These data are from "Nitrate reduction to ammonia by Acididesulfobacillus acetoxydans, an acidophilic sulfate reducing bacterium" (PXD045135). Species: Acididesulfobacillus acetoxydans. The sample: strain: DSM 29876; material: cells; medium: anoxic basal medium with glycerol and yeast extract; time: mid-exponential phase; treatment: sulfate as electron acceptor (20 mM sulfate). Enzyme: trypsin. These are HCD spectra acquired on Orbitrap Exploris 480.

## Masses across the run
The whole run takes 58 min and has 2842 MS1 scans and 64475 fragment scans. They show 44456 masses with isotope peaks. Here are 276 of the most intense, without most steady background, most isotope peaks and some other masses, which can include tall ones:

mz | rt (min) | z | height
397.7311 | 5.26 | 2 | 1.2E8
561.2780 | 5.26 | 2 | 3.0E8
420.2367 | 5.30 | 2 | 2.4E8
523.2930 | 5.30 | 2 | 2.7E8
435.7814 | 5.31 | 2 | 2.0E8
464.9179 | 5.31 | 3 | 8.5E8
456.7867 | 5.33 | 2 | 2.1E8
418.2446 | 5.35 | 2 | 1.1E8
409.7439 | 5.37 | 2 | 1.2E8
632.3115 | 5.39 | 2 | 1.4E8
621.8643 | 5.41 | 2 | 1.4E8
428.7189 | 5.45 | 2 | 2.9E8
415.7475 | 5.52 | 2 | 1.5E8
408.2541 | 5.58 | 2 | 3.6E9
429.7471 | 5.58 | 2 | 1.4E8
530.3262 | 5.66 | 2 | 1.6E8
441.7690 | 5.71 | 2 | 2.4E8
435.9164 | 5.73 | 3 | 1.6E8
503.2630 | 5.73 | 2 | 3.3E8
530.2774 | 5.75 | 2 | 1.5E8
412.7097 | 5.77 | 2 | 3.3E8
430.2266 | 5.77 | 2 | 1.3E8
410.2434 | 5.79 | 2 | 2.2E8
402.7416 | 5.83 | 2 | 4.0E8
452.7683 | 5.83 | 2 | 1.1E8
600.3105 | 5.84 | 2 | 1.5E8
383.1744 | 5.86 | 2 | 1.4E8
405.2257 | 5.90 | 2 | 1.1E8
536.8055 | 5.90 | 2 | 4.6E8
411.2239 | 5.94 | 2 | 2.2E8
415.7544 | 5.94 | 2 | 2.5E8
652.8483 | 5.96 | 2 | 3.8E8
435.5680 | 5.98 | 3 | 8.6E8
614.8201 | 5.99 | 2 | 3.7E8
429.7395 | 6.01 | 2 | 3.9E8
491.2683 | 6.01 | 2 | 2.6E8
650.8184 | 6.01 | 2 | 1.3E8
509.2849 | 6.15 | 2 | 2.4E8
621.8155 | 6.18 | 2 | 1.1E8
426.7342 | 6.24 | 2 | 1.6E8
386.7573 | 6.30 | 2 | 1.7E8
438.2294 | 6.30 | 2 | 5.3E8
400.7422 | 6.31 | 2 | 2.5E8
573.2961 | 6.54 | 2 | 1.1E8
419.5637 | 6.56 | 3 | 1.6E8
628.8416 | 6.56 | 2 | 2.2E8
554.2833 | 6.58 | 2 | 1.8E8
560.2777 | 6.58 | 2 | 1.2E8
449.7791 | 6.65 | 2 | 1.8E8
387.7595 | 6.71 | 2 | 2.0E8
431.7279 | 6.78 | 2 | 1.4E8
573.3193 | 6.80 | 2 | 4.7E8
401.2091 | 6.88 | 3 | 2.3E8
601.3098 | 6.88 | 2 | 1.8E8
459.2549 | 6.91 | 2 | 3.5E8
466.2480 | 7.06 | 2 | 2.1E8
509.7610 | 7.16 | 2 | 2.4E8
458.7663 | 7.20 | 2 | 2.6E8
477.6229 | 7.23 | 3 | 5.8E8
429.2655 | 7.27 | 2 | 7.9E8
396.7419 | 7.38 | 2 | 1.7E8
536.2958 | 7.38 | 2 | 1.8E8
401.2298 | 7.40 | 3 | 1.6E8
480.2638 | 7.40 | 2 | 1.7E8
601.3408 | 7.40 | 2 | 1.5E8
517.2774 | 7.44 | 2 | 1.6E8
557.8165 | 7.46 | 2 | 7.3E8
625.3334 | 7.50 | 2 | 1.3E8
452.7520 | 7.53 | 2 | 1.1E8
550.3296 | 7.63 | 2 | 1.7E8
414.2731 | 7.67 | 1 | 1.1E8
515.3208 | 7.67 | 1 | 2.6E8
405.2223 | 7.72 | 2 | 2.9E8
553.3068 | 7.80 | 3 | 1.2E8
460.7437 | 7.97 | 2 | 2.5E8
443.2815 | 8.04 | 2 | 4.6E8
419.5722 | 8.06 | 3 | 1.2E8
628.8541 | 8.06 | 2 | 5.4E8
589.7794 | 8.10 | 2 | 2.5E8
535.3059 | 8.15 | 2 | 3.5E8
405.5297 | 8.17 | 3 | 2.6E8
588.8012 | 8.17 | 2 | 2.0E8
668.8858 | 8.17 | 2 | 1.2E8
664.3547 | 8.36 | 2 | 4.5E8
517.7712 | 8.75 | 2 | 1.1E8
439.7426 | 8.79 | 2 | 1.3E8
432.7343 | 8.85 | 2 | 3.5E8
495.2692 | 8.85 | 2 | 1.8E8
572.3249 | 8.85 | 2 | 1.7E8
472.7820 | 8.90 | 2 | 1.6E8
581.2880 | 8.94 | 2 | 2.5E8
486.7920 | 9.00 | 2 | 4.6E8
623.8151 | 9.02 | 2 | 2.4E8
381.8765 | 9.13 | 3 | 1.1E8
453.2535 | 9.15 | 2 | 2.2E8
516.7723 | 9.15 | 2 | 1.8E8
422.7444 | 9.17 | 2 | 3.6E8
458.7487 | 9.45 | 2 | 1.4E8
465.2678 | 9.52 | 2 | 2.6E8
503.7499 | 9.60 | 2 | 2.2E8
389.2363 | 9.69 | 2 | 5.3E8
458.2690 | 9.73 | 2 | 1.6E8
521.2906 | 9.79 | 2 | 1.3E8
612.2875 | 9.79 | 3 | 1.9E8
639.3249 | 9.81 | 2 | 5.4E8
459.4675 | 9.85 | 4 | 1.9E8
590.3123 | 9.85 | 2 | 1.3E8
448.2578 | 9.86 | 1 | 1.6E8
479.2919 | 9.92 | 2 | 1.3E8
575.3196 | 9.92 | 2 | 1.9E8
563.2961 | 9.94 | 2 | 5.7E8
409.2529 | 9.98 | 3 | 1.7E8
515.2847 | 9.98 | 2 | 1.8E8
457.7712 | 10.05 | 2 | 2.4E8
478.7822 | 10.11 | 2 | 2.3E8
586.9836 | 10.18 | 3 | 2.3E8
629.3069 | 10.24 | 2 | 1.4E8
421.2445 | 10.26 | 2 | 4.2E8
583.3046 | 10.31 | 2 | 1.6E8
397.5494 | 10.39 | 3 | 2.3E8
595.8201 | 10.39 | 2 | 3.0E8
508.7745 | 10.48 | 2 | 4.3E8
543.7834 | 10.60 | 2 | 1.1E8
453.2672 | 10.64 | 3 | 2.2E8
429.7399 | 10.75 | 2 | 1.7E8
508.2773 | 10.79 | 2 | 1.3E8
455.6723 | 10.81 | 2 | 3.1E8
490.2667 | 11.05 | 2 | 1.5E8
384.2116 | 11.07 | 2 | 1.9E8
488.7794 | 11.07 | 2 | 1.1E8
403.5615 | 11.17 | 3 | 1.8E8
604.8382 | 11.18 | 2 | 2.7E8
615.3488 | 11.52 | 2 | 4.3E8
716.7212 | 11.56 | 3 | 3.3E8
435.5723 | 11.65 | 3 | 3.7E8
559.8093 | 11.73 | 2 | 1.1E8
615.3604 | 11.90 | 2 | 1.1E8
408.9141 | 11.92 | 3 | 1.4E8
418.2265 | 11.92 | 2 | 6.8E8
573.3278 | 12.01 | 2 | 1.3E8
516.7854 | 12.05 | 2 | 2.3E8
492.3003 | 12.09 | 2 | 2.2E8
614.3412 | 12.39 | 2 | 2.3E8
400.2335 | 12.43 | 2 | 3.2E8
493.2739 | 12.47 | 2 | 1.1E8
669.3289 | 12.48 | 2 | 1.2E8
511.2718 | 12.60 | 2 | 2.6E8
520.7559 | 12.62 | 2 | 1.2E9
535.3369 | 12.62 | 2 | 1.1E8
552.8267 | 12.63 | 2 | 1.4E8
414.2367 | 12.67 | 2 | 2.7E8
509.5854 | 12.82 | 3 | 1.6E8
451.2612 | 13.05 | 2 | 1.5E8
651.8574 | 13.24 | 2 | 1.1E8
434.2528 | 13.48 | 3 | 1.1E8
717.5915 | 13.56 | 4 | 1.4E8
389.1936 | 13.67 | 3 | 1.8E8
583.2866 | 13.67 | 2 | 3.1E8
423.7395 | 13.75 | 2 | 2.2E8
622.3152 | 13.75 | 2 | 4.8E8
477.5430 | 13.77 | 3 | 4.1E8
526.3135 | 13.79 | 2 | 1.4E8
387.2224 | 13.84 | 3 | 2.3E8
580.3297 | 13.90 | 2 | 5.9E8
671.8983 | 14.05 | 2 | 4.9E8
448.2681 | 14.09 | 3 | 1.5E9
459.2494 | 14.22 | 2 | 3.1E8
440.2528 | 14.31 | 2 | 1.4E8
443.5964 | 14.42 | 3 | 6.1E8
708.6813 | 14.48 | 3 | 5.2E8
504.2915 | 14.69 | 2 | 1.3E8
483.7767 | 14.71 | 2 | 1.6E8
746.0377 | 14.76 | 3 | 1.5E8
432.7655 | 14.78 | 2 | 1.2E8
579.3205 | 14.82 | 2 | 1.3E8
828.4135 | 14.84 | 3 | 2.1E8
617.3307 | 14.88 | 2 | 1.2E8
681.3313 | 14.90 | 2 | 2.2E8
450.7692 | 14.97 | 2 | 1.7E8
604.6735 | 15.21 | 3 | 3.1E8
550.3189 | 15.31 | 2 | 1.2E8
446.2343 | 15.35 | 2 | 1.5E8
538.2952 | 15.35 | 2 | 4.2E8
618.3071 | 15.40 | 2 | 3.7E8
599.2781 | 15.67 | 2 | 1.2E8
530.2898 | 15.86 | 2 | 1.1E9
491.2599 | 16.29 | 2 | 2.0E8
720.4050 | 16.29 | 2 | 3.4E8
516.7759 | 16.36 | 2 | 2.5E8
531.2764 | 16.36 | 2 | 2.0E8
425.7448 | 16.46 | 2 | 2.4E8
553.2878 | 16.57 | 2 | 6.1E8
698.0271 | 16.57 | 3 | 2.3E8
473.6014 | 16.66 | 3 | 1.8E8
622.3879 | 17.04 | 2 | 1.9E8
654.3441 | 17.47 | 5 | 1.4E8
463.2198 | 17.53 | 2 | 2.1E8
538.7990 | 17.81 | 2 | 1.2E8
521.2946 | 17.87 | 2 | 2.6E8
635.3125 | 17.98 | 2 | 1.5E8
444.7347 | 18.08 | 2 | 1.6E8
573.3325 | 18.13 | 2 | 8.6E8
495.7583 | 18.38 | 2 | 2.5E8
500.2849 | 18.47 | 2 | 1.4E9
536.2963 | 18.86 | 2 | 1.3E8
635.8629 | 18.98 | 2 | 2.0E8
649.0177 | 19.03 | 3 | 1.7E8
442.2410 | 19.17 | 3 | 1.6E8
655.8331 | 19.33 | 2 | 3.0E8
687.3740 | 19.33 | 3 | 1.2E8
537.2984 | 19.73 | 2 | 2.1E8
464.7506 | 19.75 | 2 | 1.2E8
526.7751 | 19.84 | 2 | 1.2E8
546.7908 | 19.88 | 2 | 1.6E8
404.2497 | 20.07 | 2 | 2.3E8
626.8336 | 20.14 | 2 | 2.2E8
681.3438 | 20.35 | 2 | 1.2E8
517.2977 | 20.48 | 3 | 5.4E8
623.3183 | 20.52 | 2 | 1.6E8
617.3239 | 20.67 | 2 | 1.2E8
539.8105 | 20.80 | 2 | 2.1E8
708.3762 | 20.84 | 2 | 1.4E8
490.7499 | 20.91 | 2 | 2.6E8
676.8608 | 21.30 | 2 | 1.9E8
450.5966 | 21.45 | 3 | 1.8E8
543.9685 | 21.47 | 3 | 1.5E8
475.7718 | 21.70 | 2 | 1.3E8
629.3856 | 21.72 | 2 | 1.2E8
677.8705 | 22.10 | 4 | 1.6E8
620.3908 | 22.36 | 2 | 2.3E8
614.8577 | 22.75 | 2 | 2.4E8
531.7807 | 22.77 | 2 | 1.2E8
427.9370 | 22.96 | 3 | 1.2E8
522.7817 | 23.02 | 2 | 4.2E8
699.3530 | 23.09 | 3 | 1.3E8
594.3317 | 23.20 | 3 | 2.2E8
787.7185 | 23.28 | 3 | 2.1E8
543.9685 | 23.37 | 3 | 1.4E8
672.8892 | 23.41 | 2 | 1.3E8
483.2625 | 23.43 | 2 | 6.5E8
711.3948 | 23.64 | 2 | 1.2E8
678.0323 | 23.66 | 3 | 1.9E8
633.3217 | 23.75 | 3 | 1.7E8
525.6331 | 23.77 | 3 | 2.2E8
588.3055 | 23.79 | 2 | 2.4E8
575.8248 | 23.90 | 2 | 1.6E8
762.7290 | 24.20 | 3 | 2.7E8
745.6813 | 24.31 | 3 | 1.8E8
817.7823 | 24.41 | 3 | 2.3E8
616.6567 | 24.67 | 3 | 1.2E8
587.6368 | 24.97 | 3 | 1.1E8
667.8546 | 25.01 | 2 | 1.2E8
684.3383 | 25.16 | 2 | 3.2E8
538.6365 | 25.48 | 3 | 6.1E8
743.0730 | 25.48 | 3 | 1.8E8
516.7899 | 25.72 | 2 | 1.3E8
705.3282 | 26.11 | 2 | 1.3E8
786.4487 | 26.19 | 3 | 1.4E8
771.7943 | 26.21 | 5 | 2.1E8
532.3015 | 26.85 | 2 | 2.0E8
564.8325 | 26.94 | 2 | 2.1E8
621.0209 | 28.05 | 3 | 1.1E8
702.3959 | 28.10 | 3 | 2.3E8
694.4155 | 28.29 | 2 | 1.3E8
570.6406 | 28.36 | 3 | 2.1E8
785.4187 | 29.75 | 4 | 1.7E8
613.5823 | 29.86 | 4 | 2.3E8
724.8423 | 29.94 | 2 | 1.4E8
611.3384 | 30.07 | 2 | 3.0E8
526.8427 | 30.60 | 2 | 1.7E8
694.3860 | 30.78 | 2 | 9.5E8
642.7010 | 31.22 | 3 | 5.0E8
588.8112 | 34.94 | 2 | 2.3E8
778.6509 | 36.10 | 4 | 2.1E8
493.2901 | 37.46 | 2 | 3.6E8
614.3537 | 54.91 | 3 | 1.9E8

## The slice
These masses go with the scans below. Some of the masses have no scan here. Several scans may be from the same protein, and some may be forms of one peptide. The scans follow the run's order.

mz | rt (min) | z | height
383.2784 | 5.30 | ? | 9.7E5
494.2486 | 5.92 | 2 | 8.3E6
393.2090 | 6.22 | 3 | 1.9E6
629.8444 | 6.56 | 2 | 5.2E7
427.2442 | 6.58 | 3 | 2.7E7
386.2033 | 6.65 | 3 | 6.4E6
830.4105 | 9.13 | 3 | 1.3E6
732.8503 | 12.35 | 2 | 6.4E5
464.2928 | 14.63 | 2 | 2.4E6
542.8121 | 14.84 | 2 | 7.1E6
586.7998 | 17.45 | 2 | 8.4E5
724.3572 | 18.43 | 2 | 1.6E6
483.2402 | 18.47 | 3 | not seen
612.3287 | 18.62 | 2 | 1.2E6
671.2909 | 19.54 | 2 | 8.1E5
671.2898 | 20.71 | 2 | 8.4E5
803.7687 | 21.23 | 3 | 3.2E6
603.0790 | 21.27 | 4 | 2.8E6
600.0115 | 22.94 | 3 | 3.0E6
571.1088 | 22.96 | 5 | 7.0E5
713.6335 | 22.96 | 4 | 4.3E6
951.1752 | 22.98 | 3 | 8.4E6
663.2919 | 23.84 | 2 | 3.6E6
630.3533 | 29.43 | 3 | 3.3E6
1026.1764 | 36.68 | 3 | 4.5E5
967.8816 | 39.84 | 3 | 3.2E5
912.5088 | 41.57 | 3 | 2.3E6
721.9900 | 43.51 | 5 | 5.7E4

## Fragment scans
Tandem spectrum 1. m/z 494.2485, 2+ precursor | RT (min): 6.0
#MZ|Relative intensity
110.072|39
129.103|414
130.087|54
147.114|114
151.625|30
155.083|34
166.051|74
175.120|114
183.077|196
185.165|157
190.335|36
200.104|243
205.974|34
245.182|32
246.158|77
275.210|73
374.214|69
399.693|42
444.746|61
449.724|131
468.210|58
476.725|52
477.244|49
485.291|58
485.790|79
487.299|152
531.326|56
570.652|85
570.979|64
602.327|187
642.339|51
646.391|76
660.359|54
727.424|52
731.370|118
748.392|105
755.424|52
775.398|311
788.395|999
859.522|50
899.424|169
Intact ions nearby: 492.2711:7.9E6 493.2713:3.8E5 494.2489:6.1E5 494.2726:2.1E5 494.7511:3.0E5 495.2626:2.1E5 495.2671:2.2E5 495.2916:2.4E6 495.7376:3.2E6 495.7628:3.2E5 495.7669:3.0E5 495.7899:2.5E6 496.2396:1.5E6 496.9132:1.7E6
Annotation: 175.120 (y1) | 246.158 (y2) | 374.214 (y3) | 487.299 (y4) | 602.327 (y5) | 731.370 (y6) | 788.395 (y7) | 200.104 (b2) | 899.424 (y8-NH3) | 449.724 (y8-H2O++) | 183.077 (b2-NH3)
Best match: AQGEDIQAR
Est. probability: 99%
Other candidates: -
Source protein: UPF0297 protein DEACI_1494 (DEACI_1494, A0A8S0WG36)

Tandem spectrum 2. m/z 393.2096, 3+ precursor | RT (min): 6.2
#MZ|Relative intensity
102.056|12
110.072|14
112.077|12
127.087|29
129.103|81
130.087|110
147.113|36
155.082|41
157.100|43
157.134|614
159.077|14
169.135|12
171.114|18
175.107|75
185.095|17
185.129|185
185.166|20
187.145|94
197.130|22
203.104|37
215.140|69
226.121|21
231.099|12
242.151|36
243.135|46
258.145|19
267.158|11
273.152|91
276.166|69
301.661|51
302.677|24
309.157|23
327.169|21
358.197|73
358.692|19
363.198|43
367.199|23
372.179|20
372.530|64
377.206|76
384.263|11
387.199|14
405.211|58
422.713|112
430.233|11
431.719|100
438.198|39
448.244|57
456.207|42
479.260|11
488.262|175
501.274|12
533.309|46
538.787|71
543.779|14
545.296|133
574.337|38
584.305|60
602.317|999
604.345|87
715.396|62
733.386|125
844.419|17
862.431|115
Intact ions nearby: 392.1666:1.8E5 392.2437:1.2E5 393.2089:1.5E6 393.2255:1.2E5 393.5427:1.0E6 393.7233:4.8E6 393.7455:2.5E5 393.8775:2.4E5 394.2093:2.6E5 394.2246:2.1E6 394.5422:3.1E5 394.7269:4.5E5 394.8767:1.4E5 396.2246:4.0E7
Annotation: 276.166 (y2) | 405.211 (y3) | 533.309 (y4) | 267.158 (y4++) | 604.345 (y5) | 302.677 (y5++) | 733.386 (y6) | 367.199 (y6++) | 862.431 (y7) | 431.719 (y7++) | 488.262 (y8++) | 538.787 (y9++) | 203.104 (b2) | 358.197 (y6-H2O++) | 844.419 (y7-H2O) | 422.713 (y7-H2O++) | 479.260 (y8-H2O++) | 185.095 (b2-H2O) | 175.107 (a2) | 387.199 (parent-H2O+++) | 372.179 (int. LEE) | 430.233 (int. AKET) | 102.056 (imm. E)
Best match: TTLEEAKETR
Est. probability: 99%
Other candidates: -
Source protein: Nuclease SbcCD subunit C (DEACI_0396, A0A8S0VVR2)
Probable co-eluting peptide: ALGPATEK, charge 2, m/z 393.72; its peaks: 147.113 (y1) | 185.129 (b2) | 242.151 (b3) | 377.206 (y3) | 448.244 (y4) | 545.296 (y5) | 602.317 (y6)

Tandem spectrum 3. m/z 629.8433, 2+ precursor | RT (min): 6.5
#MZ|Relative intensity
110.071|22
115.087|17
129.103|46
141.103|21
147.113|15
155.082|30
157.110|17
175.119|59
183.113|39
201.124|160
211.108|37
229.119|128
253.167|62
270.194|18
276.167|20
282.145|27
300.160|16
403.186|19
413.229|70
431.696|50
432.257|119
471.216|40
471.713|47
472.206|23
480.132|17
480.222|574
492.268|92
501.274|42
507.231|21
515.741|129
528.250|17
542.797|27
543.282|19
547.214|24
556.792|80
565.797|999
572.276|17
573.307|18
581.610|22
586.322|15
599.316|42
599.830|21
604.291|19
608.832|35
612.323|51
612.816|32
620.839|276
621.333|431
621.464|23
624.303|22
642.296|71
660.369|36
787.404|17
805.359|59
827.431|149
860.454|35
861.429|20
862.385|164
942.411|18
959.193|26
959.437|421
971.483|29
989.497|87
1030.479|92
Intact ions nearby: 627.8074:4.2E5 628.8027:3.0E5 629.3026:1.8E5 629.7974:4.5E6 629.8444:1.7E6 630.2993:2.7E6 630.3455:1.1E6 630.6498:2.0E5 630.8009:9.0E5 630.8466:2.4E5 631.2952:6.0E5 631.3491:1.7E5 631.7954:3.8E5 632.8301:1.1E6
Annotation: 147.113 (y1) | 432.257 (y3) | 660.369 (y5) | 860.454 (y7) | 989.497 (y8) | 573.307 (y9++) | 270.194 (b2) | 599.316 (b5) | 300.160 (b5++) | 827.431 (b7) | 492.268 (b8++) | 556.792 (b9++) | 129.103 (y1-H2O) | 971.483 (y8-H2O) | 253.167 (b2-NH3) | 620.839 (parent-H2O++) | 621.333 (parent-NH3++)
Best match: LREAELDREK
Est. probability: 99%
Other candidates: -
Source protein: Nuclease SbcCD subunit C (DEACI_0396, A0A8S0VVR2)
Probable co-eluting peptide: EVAPGYNDHTR, charge 2, m/z 629.80; its peaks: 175.119 (y1) | 229.119 (b2) | 276.167 (y2) | 413.229 (y3) | 642.296 (y5) | 805.359 (y6) | 862.385 (y7) | 959.437 (y8) | 1030.479 (y9)

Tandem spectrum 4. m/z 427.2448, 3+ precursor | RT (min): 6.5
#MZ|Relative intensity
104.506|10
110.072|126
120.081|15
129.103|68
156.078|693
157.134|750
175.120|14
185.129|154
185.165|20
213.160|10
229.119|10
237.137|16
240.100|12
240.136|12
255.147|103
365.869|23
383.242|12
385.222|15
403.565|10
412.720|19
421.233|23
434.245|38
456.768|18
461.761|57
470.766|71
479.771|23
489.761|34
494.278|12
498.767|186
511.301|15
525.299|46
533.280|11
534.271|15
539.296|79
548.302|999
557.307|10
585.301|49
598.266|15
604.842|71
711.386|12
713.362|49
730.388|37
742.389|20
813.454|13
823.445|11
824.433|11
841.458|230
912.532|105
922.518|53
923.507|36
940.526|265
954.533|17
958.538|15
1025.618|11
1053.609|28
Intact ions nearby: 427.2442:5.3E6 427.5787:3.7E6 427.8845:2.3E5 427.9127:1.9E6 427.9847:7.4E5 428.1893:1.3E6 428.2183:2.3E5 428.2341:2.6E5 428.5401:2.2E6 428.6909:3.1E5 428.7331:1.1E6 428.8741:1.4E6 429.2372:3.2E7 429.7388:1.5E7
Annotation: 156.078 (y1) | 255.147 (y2) | 383.242 (y3) | 511.301 (y4) | 711.386 (y6) | 434.245 (y7++) | 498.767 (y8++) | 548.302 (y9++) | 365.869 (y9+++) | 604.842 (y10++) | 403.565 (y10+++) | 185.129 (b2) | 237.137 (y2-H2O) | 494.278 (y4-NH3) | 489.761 (y8-H2O++) | 539.296 (y9-H2O++) | 157.134 (a2) | 185.165 (int. IV-CO) | 213.160 (int. IV) | 229.119 (int. VE) | 385.222 (int. VER) | 110.072 (imm. H)
Best match: AIVERAEQKVH
Est. probability: 99%
Other candidates: -
Source protein: Trimethylamine methyltransferase MttB (DEACI_1268, A0A8S0Y2C3)

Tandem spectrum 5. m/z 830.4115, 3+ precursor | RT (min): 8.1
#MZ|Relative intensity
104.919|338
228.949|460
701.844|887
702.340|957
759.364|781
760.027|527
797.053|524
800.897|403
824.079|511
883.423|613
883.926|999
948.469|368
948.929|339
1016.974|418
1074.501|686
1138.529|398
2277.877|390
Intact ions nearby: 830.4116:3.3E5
Annotation: no assignments
Best match: unknown

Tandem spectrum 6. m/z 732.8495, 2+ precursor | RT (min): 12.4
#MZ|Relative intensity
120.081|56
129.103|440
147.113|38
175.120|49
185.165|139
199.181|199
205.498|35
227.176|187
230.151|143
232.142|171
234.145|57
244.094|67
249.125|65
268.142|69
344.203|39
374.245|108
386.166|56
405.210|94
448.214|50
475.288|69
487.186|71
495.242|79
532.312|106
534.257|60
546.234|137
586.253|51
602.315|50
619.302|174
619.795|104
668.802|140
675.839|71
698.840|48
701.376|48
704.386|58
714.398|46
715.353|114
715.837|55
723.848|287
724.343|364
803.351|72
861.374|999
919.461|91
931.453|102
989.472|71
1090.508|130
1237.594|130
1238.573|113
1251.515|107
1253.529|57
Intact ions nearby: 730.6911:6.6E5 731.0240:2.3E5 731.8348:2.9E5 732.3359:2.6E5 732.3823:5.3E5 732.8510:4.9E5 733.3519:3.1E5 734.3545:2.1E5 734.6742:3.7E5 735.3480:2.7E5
Annotation: 147.113 (y1) | 234.145 (y2) | 405.210 (y4) | 534.257 (y5) | 919.461 (y8) | 268.142 (b2) | 546.234 (b4) | 803.351 (b6) | 931.453 (b7) | 129.103 (y1-H2O) | 723.848 (parent-H2O++) | 724.343 (parent-NH3++)
Best match: (pyro)-QRYDAWKENGSK
Est. probability: 99%
Other candidates: -
Source protein: Trimethylamine methyltransferase MttB (DEACI_1268, A0A8S0Y2C3)
Probable co-eluting peptide: IIFTKPNSDTDGR, charge 2, m/z 732.38; its peaks: 175.120 (y1) | 227.176 (b2) | 232.142 (y2) | 374.245 (b3) | 448.214 (y4) | 861.374 (y8) | 989.472 (y9) | 1237.594 (y11)

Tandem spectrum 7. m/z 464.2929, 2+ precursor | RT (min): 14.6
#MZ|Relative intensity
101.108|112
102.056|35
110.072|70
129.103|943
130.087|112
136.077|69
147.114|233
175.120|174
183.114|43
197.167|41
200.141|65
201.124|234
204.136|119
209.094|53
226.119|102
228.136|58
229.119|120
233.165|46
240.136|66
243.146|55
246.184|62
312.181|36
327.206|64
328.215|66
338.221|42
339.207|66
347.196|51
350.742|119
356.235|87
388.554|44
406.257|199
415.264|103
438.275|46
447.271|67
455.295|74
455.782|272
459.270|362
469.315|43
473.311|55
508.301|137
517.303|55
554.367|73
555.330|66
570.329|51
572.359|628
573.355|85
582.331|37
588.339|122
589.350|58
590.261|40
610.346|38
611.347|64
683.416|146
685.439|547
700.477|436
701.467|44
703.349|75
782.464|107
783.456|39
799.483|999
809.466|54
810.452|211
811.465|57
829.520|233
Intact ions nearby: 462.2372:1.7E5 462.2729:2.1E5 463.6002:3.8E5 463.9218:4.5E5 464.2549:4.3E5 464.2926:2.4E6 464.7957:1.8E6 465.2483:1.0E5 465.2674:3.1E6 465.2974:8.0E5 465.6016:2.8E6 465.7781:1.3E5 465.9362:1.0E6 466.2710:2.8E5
Annotation: 175.120 (y1) | 459.270 (y4) | 572.359 (y5) | 685.439 (y6) | 799.483 (y7) | 243.146 (b2) | 356.235 (b3) | 469.315 (b4) | 555.330 (y5-NH3) | 226.119 (b2-NH3) | 338.221 (b3-H2O) | 339.207 (b3-NH3) | 312.181 (b6-NH3++) | 101.108 (a1) | 455.782 (parent-NH3++) | 200.141 (int. NL-CO) | 228.136 (int. NL)
Best match: KNLLGNLR
Est. probability: 99%
Other candidates: -
Source protein: Nuclease SbcCD subunit C (DEACI_0396, A0A8S0VVR2)
Probable co-eluting peptide: M(ox)NKAELVAAVAEK, charge 3, m/z 463.92; its peaks: 147.114 (y1) | 347.196 (y3) | 517.303 (y5) | 588.339 (y6) | 590.261 (b5) | 703.349 (b6)

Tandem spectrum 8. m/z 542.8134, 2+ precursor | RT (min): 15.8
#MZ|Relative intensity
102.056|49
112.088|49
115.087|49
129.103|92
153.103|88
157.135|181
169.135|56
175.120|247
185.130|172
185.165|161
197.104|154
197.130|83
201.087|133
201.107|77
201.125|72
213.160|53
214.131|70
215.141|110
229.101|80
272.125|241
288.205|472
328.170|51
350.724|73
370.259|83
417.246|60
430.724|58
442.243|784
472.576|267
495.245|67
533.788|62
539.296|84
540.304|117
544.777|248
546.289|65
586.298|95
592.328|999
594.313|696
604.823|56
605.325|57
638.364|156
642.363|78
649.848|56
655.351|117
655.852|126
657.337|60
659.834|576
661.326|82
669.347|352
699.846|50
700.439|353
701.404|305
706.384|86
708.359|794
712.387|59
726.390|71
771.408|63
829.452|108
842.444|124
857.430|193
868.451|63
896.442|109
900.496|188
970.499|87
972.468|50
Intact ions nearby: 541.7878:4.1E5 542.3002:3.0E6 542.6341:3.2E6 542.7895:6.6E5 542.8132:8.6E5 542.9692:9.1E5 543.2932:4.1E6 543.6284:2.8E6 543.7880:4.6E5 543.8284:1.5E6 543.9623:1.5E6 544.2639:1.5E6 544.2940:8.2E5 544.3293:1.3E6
Annotation: 175.120 (y1) | 288.205 (y2) | 417.246 (y3) | 701.404 (y6) | 829.452 (y7) | 900.496 (y8) | 185.130 (b2) | 157.135 (a2) | 102.056 (imm. E) | 112.088 (imm. R-NH3)
Best match: ALAQGQVELR
Est. probability: 99%
Other candidates: -
Source protein: Proline--tRNA ligase (proS, A0A8S0WQD2)
Probable co-eluting peptide: GRLDPVIGRDEEIR, charge 3, m/z 542.30; its peaks: 214.131 (b2) | 442.243 (b4) | 539.296 (b5) | 546.289 (y4) | 638.364 (b6)

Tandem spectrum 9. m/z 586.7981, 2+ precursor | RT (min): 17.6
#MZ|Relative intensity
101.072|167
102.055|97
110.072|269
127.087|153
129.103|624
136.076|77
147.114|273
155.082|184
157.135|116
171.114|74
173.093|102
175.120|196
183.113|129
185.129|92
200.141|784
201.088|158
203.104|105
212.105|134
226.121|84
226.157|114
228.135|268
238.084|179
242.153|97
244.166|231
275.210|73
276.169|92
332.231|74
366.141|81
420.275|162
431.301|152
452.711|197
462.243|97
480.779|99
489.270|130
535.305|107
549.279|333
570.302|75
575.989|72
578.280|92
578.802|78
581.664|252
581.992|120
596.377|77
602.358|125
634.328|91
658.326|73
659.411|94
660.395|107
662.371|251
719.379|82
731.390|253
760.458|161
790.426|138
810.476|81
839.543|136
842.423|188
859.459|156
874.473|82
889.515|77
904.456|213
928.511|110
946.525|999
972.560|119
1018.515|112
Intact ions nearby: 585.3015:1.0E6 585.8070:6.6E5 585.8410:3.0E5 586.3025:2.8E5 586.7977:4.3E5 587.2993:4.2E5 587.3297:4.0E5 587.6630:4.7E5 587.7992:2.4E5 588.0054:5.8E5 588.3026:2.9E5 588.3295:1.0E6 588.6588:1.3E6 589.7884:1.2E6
Annotation: 175.120 (y1) | 276.169 (y2) | 462.243 (y3) | 549.279 (y4) | 662.371 (y5) | 790.426 (y6) | 904.456 (y7) | 1018.515 (y8) | 155.082 (b2) | 366.141 (b4-NH3) | 127.087 (a2) | 578.280 (parent-NH3++) | 101.072 (imm. Q)
Best match: GPNNQLSWTR
Est. probability: 99%
Other candidates: -
Source protein: Cyclopropane-fatty-acyl-phospholipid synthase (DEACI_1474, A0A8S0VX35)

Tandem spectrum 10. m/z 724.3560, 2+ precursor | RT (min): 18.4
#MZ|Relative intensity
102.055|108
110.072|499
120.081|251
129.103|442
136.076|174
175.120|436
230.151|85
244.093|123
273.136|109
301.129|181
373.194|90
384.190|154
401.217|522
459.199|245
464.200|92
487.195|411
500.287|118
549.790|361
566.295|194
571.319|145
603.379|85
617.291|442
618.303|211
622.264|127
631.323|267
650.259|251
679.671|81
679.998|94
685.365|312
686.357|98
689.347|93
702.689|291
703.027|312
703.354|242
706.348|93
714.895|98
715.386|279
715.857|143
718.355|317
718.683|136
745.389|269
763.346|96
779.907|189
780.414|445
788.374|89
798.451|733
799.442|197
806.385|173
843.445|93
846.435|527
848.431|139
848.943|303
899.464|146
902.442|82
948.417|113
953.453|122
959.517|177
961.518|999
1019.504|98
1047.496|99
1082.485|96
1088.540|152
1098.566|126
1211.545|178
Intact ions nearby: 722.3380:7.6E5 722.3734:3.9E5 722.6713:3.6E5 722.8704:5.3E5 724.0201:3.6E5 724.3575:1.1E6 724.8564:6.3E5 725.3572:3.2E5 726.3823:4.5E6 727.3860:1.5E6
Annotation: 175.120 (y1) | 401.217 (y3) | 500.287 (y4) | 571.319 (y5) | 685.365 (y6) | 798.451 (y7) | 961.518 (y8) | 1098.566 (y9) | 549.790 (y9++) | 631.323 (y10++) | 487.195 (b4) | 650.259 (b5) | 763.346 (b6) | 948.417 (b8) | 1047.496 (b9) | 384.190 (y3-NH3) | 459.199 (a4) | 622.264 (a5) | 1019.504 (a9) | 273.136 (int. YH-CO) | 301.129 (int. YH) | 102.055 (imm. E) | 110.072 (imm. H) | 136.076 (imm. Y)
Best match: ADYHYLNAVPER
Est. probability: 99%
Other candidates: -
Source protein: Proline--tRNA ligase (proS, A0A8S0WQD2)
Probable co-eluting peptide: RQM(ox)SVSTFEEITKSEPER, charge 3, m/z 724.02; its peaks: 617.291 (y5) | 618.303 (b5) | 745.389 (y6) | 806.385 (b7) | 846.435 (y7) | 953.453 (b8) | 959.517 (y8) | 1211.545 (b10)

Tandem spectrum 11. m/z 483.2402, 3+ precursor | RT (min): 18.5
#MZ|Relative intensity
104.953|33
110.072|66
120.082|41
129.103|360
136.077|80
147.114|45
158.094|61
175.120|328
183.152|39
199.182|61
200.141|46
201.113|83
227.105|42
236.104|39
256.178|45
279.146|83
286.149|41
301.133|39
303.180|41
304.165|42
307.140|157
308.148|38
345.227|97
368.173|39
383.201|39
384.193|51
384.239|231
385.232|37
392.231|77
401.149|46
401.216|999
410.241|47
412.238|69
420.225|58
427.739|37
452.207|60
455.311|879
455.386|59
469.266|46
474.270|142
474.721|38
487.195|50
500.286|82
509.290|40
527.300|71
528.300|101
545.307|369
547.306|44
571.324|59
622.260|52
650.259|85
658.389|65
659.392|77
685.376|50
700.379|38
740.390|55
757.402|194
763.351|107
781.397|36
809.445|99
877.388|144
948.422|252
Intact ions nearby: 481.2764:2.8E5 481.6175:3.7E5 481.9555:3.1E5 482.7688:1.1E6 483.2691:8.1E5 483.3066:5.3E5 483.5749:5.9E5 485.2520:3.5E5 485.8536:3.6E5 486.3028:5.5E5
The same neutral mass as scan 10, in a different charge state and at about the same time. The peaks in common include scan 10's b5, b6, b8, y1, y3, y4, y5 and y6.
Annotation: 175.120 (y1) | 304.165 (y2) | 401.216 (y3) | 201.113 (y3++) | 500.286 (y4) | 571.324 (y5) | 685.376 (y6) | 487.195 (b4) | 650.259 (b5) | 763.351 (b6) | 877.388 (b7) | 948.422 (b8) | 474.721 (b8++) | 158.094 (y1-NH3) | 286.149 (y2-H2O) | 383.201 (y3-H2O) | 384.193 (y3-NH3) | 110.072 (imm. H) | 136.077 (imm. Y)
Best match: ADYHYLNAVPER
Est. probability: 99%
Other candidates: -
Source protein: Proline--tRNA ligase (proS, A0A8S0WQD2)

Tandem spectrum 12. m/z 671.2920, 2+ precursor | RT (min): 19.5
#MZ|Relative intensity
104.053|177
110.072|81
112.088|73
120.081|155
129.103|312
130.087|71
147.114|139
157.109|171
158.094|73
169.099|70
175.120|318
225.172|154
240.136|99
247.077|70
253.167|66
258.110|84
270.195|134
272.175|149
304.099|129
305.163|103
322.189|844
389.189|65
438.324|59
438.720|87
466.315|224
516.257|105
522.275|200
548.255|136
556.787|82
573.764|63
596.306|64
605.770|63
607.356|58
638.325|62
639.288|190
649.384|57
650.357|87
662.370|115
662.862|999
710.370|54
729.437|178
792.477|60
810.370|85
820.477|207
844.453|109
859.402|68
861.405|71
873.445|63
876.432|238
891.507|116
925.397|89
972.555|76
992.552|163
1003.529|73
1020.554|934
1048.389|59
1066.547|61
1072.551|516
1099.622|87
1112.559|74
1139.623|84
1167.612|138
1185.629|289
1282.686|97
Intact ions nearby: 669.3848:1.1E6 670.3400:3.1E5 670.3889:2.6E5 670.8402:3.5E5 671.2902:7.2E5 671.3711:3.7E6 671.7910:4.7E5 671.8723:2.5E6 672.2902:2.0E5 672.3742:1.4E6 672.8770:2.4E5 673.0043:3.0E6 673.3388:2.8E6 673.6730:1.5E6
Annotation: 147.114 (y1) | 810.370 (y6) | 925.397 (y7) | 548.255 (y9++) | 605.770 (y10++) | 247.077 (b2) | 304.099 (b3) | 1048.389 (b9) | 129.103 (y1-H2O) | 130.087 (y1-NH3) | 861.405 (y7-CH4SO) | 516.257 (y9-CH4SO++) | 639.288 (parent-CH4SO++) | 104.053 (imm. M) | 110.072 (imm. H) | 120.081 (imm. F)
Best match: MDGLDHTM(ox)MFK
Est. probability: 45%
Other candidates: MDGLDHTMM(ox)FK 45%
Positional isomers that this scan does not fully resolve.
Source protein: UPF0297 protein DEACI_1494 (DEACI_1494, A0A8S0WG36)
Probable co-eluting peptide: RLPVPQEAEFR, charge 2, m/z 671.37; its peaks: 175.120 (y1) | 270.195 (b2) | 322.189 (y2) | 466.315 (b4) | 522.275 (y4) | 820.477 (b7) | 876.432 (y7) | 891.507 (b8) | 1020.554 (b9) | 1072.551 (y9) | 1185.629 (y10)

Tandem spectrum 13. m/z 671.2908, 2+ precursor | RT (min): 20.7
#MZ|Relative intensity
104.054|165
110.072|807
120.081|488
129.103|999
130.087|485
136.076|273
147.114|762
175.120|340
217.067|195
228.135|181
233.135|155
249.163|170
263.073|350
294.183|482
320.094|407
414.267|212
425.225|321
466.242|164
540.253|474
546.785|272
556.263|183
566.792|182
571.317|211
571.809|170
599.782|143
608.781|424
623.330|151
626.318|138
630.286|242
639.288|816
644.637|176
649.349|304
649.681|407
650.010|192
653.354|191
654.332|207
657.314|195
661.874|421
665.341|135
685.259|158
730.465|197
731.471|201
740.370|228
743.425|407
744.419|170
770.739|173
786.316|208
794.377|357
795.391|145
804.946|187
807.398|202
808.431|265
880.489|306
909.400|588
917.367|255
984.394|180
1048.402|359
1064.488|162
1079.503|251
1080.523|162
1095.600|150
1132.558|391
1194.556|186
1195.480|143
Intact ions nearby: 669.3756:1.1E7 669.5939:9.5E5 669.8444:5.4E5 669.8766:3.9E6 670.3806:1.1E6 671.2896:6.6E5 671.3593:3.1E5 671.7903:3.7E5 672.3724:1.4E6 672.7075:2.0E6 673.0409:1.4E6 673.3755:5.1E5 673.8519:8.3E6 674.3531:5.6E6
Annotation: 147.114 (y1) | 294.183 (y2) | 425.225 (y3) | 556.263 (y4) | 657.314 (y5) | 794.377 (y6) | 909.400 (y7) | 1079.503 (y9) | 540.253 (y9++) | 1194.556 (y10) | 263.073 (b2) | 320.094 (b3) | 685.259 (b6) | 786.316 (b7) | 917.367 (b8) | 1048.402 (b9) | 1195.480 (b10) | 129.103 (y1-H2O) | 130.087 (y1-NH3) | 639.288 (y5-H2O) | 984.394 (b9-CH4SO) | 104.054 (imm. M) | 110.072 (imm. H) | 120.081 (imm. F)
Best match: M(ox)DGLDHTMMFK
Est. probability: 99%
Other candidates: -
Source protein: UPF0297 protein DEACI_1494 (DEACI_1494, A0A8S0WG36)
Probable co-eluting peptide: GRVPVYAHPDLFAGHYGR, charge 3, m/z 671.35; its peaks: 175.120 (y1) | 743.425 (b7) | 807.398 (y7) | 880.489 (b8) | 1132.558 (y10)

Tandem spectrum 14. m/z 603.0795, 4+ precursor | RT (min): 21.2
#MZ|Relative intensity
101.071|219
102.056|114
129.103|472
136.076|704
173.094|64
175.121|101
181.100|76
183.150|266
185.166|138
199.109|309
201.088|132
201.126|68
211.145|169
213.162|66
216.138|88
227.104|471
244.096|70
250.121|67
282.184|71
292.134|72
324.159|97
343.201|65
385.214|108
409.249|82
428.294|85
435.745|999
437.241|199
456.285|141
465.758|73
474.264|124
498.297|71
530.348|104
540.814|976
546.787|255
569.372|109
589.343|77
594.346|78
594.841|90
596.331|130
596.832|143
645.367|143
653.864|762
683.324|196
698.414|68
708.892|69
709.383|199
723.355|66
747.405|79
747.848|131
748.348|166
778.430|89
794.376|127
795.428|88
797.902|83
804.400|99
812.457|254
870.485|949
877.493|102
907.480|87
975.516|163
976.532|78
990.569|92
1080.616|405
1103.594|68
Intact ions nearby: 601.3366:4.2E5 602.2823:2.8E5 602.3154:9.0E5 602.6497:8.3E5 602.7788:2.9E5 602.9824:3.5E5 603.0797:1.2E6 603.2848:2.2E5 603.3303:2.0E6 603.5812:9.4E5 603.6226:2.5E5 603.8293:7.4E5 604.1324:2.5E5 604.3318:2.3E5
Annotation: 175.121 (y1) | 216.138 (y3++) | 530.348 (y4) | 645.367 (y5) | 870.485 (y7) | 435.745 (y7++) | 1080.616 (y9) | 540.814 (y9++) | 653.864 (y11++) | 343.201 (b3) | 456.285 (b4) | 569.372 (b5) | 698.414 (b6) | 812.457 (b7) | 975.516 (b8) | 1103.594 (b9) | 596.331 (y10-H2O++) | 596.832 (y10-NH3++) | 708.892 (y12-H2O++) | 709.383 (y12-NH3++) | 211.145 (b2-NH3) | 795.428 (b7-NH3) | 199.109 (int. PE-CO) | 227.104 (int. PE) | 244.096 (int. EN) | 292.134 (int. YQ) | 324.159 (int. PEP) | 437.241 (int. PEPL) | 101.071 (imm. Q) | 102.056 (imm. E) | 136.076 (imm. Y)
Best match: VKDIIENYQPEPLPQDVQKR
Est. probability: 99%
Other candidates: -
Source protein: Trimethylamine methyltransferase MttB (DEACI_1268, A0A8S0Y2C3)

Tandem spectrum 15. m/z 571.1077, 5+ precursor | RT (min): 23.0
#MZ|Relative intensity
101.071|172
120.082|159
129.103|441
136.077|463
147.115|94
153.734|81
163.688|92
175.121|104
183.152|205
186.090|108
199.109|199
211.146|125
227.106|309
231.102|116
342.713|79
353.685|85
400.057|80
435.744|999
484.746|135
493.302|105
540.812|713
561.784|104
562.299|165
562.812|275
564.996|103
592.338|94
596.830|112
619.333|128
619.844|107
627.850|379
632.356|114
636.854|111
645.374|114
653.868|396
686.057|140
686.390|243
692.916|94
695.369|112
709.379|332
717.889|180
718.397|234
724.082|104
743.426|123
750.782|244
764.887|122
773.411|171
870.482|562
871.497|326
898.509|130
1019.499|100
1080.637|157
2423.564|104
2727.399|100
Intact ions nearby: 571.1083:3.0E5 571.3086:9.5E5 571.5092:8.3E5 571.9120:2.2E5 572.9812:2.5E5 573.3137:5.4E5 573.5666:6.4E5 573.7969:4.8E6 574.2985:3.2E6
Relative to scan 14, this peptide measures about 442.21 Da heavier. Recurring here: scan 14's y1, y5, y7, y7++, y9, y9++ and y11++. Moved by the same mass: that scan's b4 to 898.509 (b8 here).
Annotation: 175.121 (y1) | 645.374 (y5) | 773.411 (y6) | 870.482 (y7) | 435.744 (y7++) | 1080.637 (y9) | 540.812 (y9++) | 653.868 (y11++) | 717.889 (y12++) | 186.090 (b2) | 898.509 (b8) | 627.850 (b11++) | 709.379 (b12++) | 596.830 (y10-NH3++) | 562.299 (b10-NH3++) | 619.333 (b11-NH3++) | 764.887 (b13-NH3++) | 183.152 (int. PL-CO) | 199.109 (int. PE-CO) | 211.146 (int. PL) | 227.106 (int. PE) | 101.071 (imm. Q) | 136.077 (imm. Y) | 718.397 (y12++ isotope)
Best match: ANEKVKDIIENYQPEPLPQDVQKR
Est. probability: 90%
Other candidates: -
Source protein: Trimethylamine methyltransferase MttB (DEACI_1268, A0A8S0Y2C3)

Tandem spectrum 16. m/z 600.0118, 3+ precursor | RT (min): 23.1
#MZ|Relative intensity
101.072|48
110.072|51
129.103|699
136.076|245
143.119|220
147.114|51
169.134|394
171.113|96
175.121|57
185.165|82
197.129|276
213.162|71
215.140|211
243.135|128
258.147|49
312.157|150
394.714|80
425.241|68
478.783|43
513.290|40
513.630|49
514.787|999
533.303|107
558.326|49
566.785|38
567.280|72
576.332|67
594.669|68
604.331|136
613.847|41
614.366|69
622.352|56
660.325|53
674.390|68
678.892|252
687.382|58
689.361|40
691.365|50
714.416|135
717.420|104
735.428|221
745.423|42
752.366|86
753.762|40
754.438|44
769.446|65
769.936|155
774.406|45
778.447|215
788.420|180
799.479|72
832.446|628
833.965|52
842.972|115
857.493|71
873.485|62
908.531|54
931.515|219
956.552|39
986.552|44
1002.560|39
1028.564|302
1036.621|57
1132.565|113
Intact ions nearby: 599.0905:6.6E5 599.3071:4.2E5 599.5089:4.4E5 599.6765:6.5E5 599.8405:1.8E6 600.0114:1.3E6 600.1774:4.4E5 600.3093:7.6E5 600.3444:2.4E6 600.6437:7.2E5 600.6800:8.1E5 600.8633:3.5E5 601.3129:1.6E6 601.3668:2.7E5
Annotation: 147.114 (y1) | 745.423 (y6) | 1002.560 (y8) | 558.326 (y9++) | 622.352 (y10++) | 678.892 (y11++) | 714.416 (y12++) | 778.447 (y13++) | 842.972 (y14++) | 243.135 (b2) | 129.103 (y1-H2O) | 613.847 (y10-NH3++) | 769.446 (y13-H2O++) | 769.936 (y13-NH3++) | 833.965 (y14-H2O++) | 215.140 (a2) | 101.072 (imm. Q)
Best match: LEQAIQLEKEIAERK
Est. probability: 99%
Other candidates: -
Source protein: Nuclease SbcCD subunit C (DEACI_0396, A0A8S0VVR2)
Probable co-eluting peptide: AVPVDLASGIEK, charge 2, m/z 599.84; its peaks: 171.113 (b2) | 604.331 (y6) | 717.420 (y7) | 832.446 (y8) | 931.515 (y9) | 1028.564 (y10)

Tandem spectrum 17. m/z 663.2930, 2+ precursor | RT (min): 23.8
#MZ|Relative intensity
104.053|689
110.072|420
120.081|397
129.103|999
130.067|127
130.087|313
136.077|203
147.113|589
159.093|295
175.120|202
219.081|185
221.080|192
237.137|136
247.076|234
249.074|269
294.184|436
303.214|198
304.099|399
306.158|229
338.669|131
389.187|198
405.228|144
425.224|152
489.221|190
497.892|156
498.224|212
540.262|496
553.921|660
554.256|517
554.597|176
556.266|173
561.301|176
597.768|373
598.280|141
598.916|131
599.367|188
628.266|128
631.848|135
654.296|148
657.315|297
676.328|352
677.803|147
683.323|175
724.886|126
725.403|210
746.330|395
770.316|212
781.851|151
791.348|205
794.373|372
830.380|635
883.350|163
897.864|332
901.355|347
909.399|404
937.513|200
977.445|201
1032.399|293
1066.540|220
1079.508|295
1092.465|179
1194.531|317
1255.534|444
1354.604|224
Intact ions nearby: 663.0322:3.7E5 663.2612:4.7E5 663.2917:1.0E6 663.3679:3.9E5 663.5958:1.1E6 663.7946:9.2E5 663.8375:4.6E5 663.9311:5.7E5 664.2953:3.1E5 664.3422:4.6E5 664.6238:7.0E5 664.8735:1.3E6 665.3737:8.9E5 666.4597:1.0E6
Relative to scan 13, the neutral mass is about 16.00 Da lighter. Shared peaks include scan 13's y3, y4, y5, y6, y7, y9, y9++ and y10. Moved by the same mass: that scan's b2 to 247.076, b3 to 304.099, b7 to 770.316, b8 to 901.355, b9 to 1032.399.
Annotation: 147.113 (y1) | 294.184 (y2) | 425.224 (y3) | 556.266 (y4) | 657.315 (y5) | 794.373 (y6) | 909.399 (y7) | 1079.508 (y9) | 540.262 (y9++) | 1194.531 (y10) | 597.768 (y10++) | 247.076 (b2) | 304.099 (b3) | 770.316 (b7) | 901.355 (b8) | 1032.399 (b9) | 129.103 (y1-H2O) | 130.087 (y1-NH3) | 883.350 (b8-H2O) | 219.081 (a2) | 104.053 (imm. M) | 110.072 (imm. H) | 120.081 (imm. F)
Best match: MDGLDHTMMFK
Est. probability: 99%
Other candidates: -
Source protein: UPF0297 protein DEACI_1494 (DEACI_1494, A0A8S0WG36)

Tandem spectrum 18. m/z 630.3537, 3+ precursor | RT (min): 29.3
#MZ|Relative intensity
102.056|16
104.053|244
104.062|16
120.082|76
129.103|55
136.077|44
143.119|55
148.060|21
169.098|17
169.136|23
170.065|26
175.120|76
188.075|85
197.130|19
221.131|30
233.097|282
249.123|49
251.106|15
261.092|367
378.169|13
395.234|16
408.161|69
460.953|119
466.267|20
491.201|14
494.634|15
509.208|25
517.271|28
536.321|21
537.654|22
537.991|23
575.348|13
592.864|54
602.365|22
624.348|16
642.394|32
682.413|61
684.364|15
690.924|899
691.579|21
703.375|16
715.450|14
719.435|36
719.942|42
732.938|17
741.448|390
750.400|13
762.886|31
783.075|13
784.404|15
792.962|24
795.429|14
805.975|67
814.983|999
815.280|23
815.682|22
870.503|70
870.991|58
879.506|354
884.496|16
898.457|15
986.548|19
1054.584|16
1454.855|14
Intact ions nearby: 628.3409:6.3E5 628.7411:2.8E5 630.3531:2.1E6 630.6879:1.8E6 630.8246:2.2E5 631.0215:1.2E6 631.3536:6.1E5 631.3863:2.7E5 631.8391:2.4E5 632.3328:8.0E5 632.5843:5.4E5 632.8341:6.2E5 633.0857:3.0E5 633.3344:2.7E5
Annotation: no assignments
Best match: none found

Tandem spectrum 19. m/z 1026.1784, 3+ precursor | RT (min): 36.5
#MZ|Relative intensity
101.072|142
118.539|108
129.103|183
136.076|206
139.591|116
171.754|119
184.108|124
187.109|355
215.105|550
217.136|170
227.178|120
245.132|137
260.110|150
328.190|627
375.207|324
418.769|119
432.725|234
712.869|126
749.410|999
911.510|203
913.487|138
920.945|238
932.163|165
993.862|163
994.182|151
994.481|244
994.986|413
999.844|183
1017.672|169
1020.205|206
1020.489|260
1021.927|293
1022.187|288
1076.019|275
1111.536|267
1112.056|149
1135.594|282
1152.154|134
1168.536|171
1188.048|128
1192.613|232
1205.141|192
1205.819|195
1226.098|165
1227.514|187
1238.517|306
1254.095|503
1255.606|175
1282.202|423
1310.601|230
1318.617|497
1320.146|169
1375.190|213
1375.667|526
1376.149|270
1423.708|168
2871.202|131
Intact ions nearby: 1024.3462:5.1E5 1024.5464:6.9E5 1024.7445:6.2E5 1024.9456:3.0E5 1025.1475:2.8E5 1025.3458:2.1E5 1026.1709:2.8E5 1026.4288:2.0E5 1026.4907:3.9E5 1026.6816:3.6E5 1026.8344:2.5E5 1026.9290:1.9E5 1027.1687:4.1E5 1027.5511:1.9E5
Annotation: 749.410 (y6) | 375.207 (y6++) | 432.725 (y7++) | 1423.708 (y12) | 920.945 (y17++) | 994.481 (y18++) | 1076.019 (y19++) | 1111.536 (y20++) | 1168.536 (y21++) | 1254.095 (y23++) | 1318.617 (y24++) | 215.105 (b2) | 328.190 (b3) | 187.109 (a2) | 1020.489 (parent-NH3+++) | 217.136 (int. PF-CO) | 227.178 (int. LL) | 245.132 (int. PF) | 136.076 (imm. Y) | 994.986 (y18++ isotope)
Best match: DVLLEGNNAYFGTGSDTPFTIDPYTGRR
Est. probability: 90%
Other candidates: -
Source protein: Trimethylamine methyltransferase MttB (DEACI_1268, A0A8S0Y2C3)

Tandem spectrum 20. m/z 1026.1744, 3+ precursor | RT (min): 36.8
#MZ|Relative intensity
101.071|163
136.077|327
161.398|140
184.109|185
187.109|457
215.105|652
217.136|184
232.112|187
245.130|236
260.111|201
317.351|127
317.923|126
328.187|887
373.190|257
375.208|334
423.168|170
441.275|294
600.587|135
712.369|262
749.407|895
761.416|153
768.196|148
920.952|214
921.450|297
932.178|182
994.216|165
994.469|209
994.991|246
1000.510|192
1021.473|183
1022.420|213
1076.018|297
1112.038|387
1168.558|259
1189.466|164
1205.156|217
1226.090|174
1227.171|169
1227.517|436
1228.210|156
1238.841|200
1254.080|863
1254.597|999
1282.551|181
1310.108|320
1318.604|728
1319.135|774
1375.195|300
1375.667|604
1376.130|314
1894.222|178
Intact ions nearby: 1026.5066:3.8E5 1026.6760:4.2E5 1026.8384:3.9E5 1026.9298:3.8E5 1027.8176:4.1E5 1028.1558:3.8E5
Same precursor as scan 19 and at about the same time. The peaks in common include scan 19's y6, y6++, y17++, y18++, y19++, y21++, y23++ and y24++.
Annotation: 749.407 (y6) | 375.208 (y6++) | 712.369 (y12++) | 920.952 (y17++) | 994.469 (y18++) | 1076.018 (y19++) | 1168.558 (y21++) | 1254.080 (y23++) | 1318.604 (y24++) | 215.105 (b2) | 328.187 (b3) | 441.275 (b4) | 1310.108 (y24-NH3++) | 187.109 (a2) | 217.136 (int. PF-CO) | 245.130 (int. PF) | 136.077 (imm. Y) | 921.450 (y17++ isotope)
Best match: DVLLEGNNAYFGTGSDTPFTIDPYTGRR
Est. probability: 90%
Other candidates: -
Source protein: Trimethylamine methyltransferase MttB (DEACI_1268, A0A8S0Y2C3)

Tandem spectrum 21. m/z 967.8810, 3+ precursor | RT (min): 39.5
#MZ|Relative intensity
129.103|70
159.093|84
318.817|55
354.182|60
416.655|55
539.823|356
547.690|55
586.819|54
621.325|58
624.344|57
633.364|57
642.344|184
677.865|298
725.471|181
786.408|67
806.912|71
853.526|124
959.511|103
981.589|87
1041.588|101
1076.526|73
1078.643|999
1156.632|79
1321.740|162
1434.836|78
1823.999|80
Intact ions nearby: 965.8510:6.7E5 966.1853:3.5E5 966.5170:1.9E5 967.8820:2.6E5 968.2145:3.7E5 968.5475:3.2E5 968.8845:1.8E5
Annotation: 725.471 (y7) | 853.526 (y9) | 981.589 (y10) | 1078.643 (y11) | 539.823 (y11++) | 1321.740 (y13) | 1434.836 (y14) | 1041.588 (b11) | 642.344 (b13++) | 677.865 (b14++) | 1823.999 (b18) | 624.344 (y12-NH3++) | 354.182 (int. PQGA) | 159.093 (imm. W)
Best match: IAGSDRVATAVNQALLGWPQGAPAVVLAR
Est. probability: 90%
Other candidates: -
Source protein: Lytic transglycosylase catalytic (DEACI_0519, A0A8S0XVF8)

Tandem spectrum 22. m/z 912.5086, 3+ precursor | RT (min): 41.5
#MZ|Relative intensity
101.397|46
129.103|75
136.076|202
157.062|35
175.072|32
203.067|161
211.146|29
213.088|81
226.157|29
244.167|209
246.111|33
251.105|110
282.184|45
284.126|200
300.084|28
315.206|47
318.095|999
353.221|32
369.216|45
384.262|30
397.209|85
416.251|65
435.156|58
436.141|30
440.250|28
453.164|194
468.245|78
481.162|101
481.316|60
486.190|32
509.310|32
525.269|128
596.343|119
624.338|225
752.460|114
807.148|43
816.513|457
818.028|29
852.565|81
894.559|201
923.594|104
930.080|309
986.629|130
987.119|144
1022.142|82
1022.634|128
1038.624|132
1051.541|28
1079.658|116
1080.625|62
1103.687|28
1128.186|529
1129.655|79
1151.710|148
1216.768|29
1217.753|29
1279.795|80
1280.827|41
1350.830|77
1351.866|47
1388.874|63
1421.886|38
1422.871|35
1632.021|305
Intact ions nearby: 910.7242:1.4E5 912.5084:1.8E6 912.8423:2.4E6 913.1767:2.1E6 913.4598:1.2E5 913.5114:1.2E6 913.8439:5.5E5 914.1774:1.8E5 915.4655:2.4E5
Annotation: 244.167 (y2) | 315.206 (y3) | 416.251 (y4) | 852.565 (y8) | 923.594 (y9) | 1038.624 (y10) | 1151.710 (y11) | 1279.795 (y12) | 1350.830 (y13) | 1421.886 (y14) | 1632.021 (y16) | 816.513 (y16++) | 894.559 (y18++) | 930.080 (y19++) | 986.629 (y20++) | 1022.142 (y21++) | 1079.658 (y22++) | 1128.186 (y23++) | 203.067 (b2) | 318.095 (b3) | 481.162 (b4) | 129.103 (y1-H2O) | 226.157 (y2-H2O) | 300.084 (b3-H2O) | 175.072 (a2) | 453.164 (a4) | 211.146 (int. PL) | 213.088 (int. PD) | 282.184 (int. PLA) | 284.126 (int. PDA) | 353.221 (int. PLAA) | 384.262 (int. LAAK) | 397.209 (int. PDAL) | 481.316 (int. PLAAK) | 525.269 (int. PDALAG) | 136.076 (imm. Y)
Best match: SDDYPDALAGVPLAAKLDAPILLTAPK
Est. probability: 99%
Other candidates: -
Source protein: Lytic transglycosylase catalytic (DEACI_0519, A0A8S0XVF8)

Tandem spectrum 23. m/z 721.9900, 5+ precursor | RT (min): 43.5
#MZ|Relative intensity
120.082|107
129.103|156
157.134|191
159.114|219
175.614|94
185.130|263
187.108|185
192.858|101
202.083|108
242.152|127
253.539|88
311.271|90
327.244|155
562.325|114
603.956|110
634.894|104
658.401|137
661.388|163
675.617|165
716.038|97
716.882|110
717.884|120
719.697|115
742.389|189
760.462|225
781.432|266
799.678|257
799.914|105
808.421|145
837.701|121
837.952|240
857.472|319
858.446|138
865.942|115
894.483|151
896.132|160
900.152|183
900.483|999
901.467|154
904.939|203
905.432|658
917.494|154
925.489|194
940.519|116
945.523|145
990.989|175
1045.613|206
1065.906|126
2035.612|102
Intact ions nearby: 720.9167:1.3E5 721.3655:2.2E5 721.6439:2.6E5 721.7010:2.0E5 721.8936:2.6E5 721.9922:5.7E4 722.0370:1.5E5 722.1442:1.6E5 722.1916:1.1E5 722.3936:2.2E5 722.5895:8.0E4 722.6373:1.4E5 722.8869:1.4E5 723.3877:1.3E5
Annotation: no assignments
Best match: no confident match

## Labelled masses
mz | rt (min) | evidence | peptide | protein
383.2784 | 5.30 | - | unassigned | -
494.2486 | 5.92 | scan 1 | AQGEDIQAR | UPF0297 protein DEACI_1494 (A0A8S0WG36)
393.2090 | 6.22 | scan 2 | TTLEEAKETR | Nuclease SbcCD subunit C (A0A8S0VVR2)
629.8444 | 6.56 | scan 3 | LREAELDREK | Nuclease SbcCD subunit C (A0A8S0VVR2)
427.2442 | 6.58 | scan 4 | AIVERAEQKVH | Trimethylamine methyltransferase MttB (A0A8S0Y2C3)
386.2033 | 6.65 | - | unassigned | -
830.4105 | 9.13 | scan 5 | unassigned | -
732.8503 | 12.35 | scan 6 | (pyro)-QRYDAWKENGSK | Trimethylamine methyltransferase MttB (A0A8S0Y2C3)
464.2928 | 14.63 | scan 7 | KNLLGNLR | Nuclease SbcCD subunit C (A0A8S0VVR2)
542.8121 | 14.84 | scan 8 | ALAQGQVELR | proS
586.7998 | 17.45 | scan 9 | GPNNQLSWTR | Cyclopropane-fatty-acyl-phospholipid synthase (A0A8S0VX35)
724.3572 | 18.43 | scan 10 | ADYHYLNAVPER | proS
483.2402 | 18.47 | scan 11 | ADYHYLNAVPER | proS
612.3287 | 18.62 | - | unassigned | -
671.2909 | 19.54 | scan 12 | MDGLDHTM(ox)MFK (site uncertain) | UPF0297 protein DEACI_1494 (A0A8S0WG36)
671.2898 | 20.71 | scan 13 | M(ox)DGLDHTMMFK | UPF0297 protein DEACI_1494 (A0A8S0WG36)
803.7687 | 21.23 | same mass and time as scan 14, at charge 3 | VKDIIENYQPEPLPQDVQKR | Trimethylamine methyltransferase MttB (A0A8S0Y2C3)
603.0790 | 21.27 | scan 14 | VKDIIENYQPEPLPQDVQKR | Trimethylamine methyltransferase MttB (A0A8S0Y2C3)
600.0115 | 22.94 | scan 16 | LEQAIQLEKEIAERK | Nuclease SbcCD subunit C (A0A8S0VVR2)
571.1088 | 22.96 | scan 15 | ANEKVKDIIENYQPEPLPQDVQKR | Trimethylamine methyltransferase MttB (A0A8S0Y2C3)
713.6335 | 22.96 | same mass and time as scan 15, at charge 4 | ANEKVKDIIENYQPEPLPQDVQKR | Trimethylamine methyltransferase MttB (A0A8S0Y2C3)
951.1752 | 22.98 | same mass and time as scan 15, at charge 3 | ANEKVKDIIENYQPEPLPQDVQKR | Trimethylamine methyltransferase MttB (A0A8S0Y2C3)
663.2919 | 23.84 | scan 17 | MDGLDHTMMFK | UPF0297 protein DEACI_1494 (A0A8S0WG36)
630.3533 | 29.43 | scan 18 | unassigned | -
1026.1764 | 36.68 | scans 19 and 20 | DVLLEGNNAYFGTGSDTPFTIDPYTGRR | Trimethylamine methyltransferase MttB (A0A8S0Y2C3)
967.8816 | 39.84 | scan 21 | IAGSDRVATAVNQALLGWPQGAPAVVLAR | Lytic transglycosylase catalytic (A0A8S0XVF8)
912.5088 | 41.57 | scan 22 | SDDYPDALAGVPLAAKLDAPILLTAPK | Lytic transglycosylase catalytic (A0A8S0XVF8)
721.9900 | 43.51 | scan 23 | unassigned | -

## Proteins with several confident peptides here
- Scans 1, 12, 13 and 17: 2 peptides of UPF0297 protein DEACI_1494 (DEACI_1494, A0A8S0WG36). These scans cover residues 1-20 of its 96 residues.
- Scans 2, 3, 7 and 16: 4 peptides of Nuclease SbcCD subunit C (DEACI_0396, A0A8S0VVR2). These scans cover residues 319-328, 354-375 and 619-628 of its 1204 residues.
- Scans 4, 6, 14, 15, 19 and 20: 5 peptides of Trimethylamine methyltransferase MttB (DEACI_1268, A0A8S0Y2C3). These scans cover residues 91-118, 432-443, 449-472 and 475-485 of its 485 residues.
- Scans 8, 10 and 11: 2 peptides of Proline--tRNA ligase (proS, A0A8S0WQD2). These scans cover residues 365-376 and 536-545 of its 574 residues.
- Scans 21 and 22: 2 peptides of Lytic transglycosylase catalytic (DEACI_0519, A0A8S0XVF8). These scans cover residues 322-377 of its 628 residues.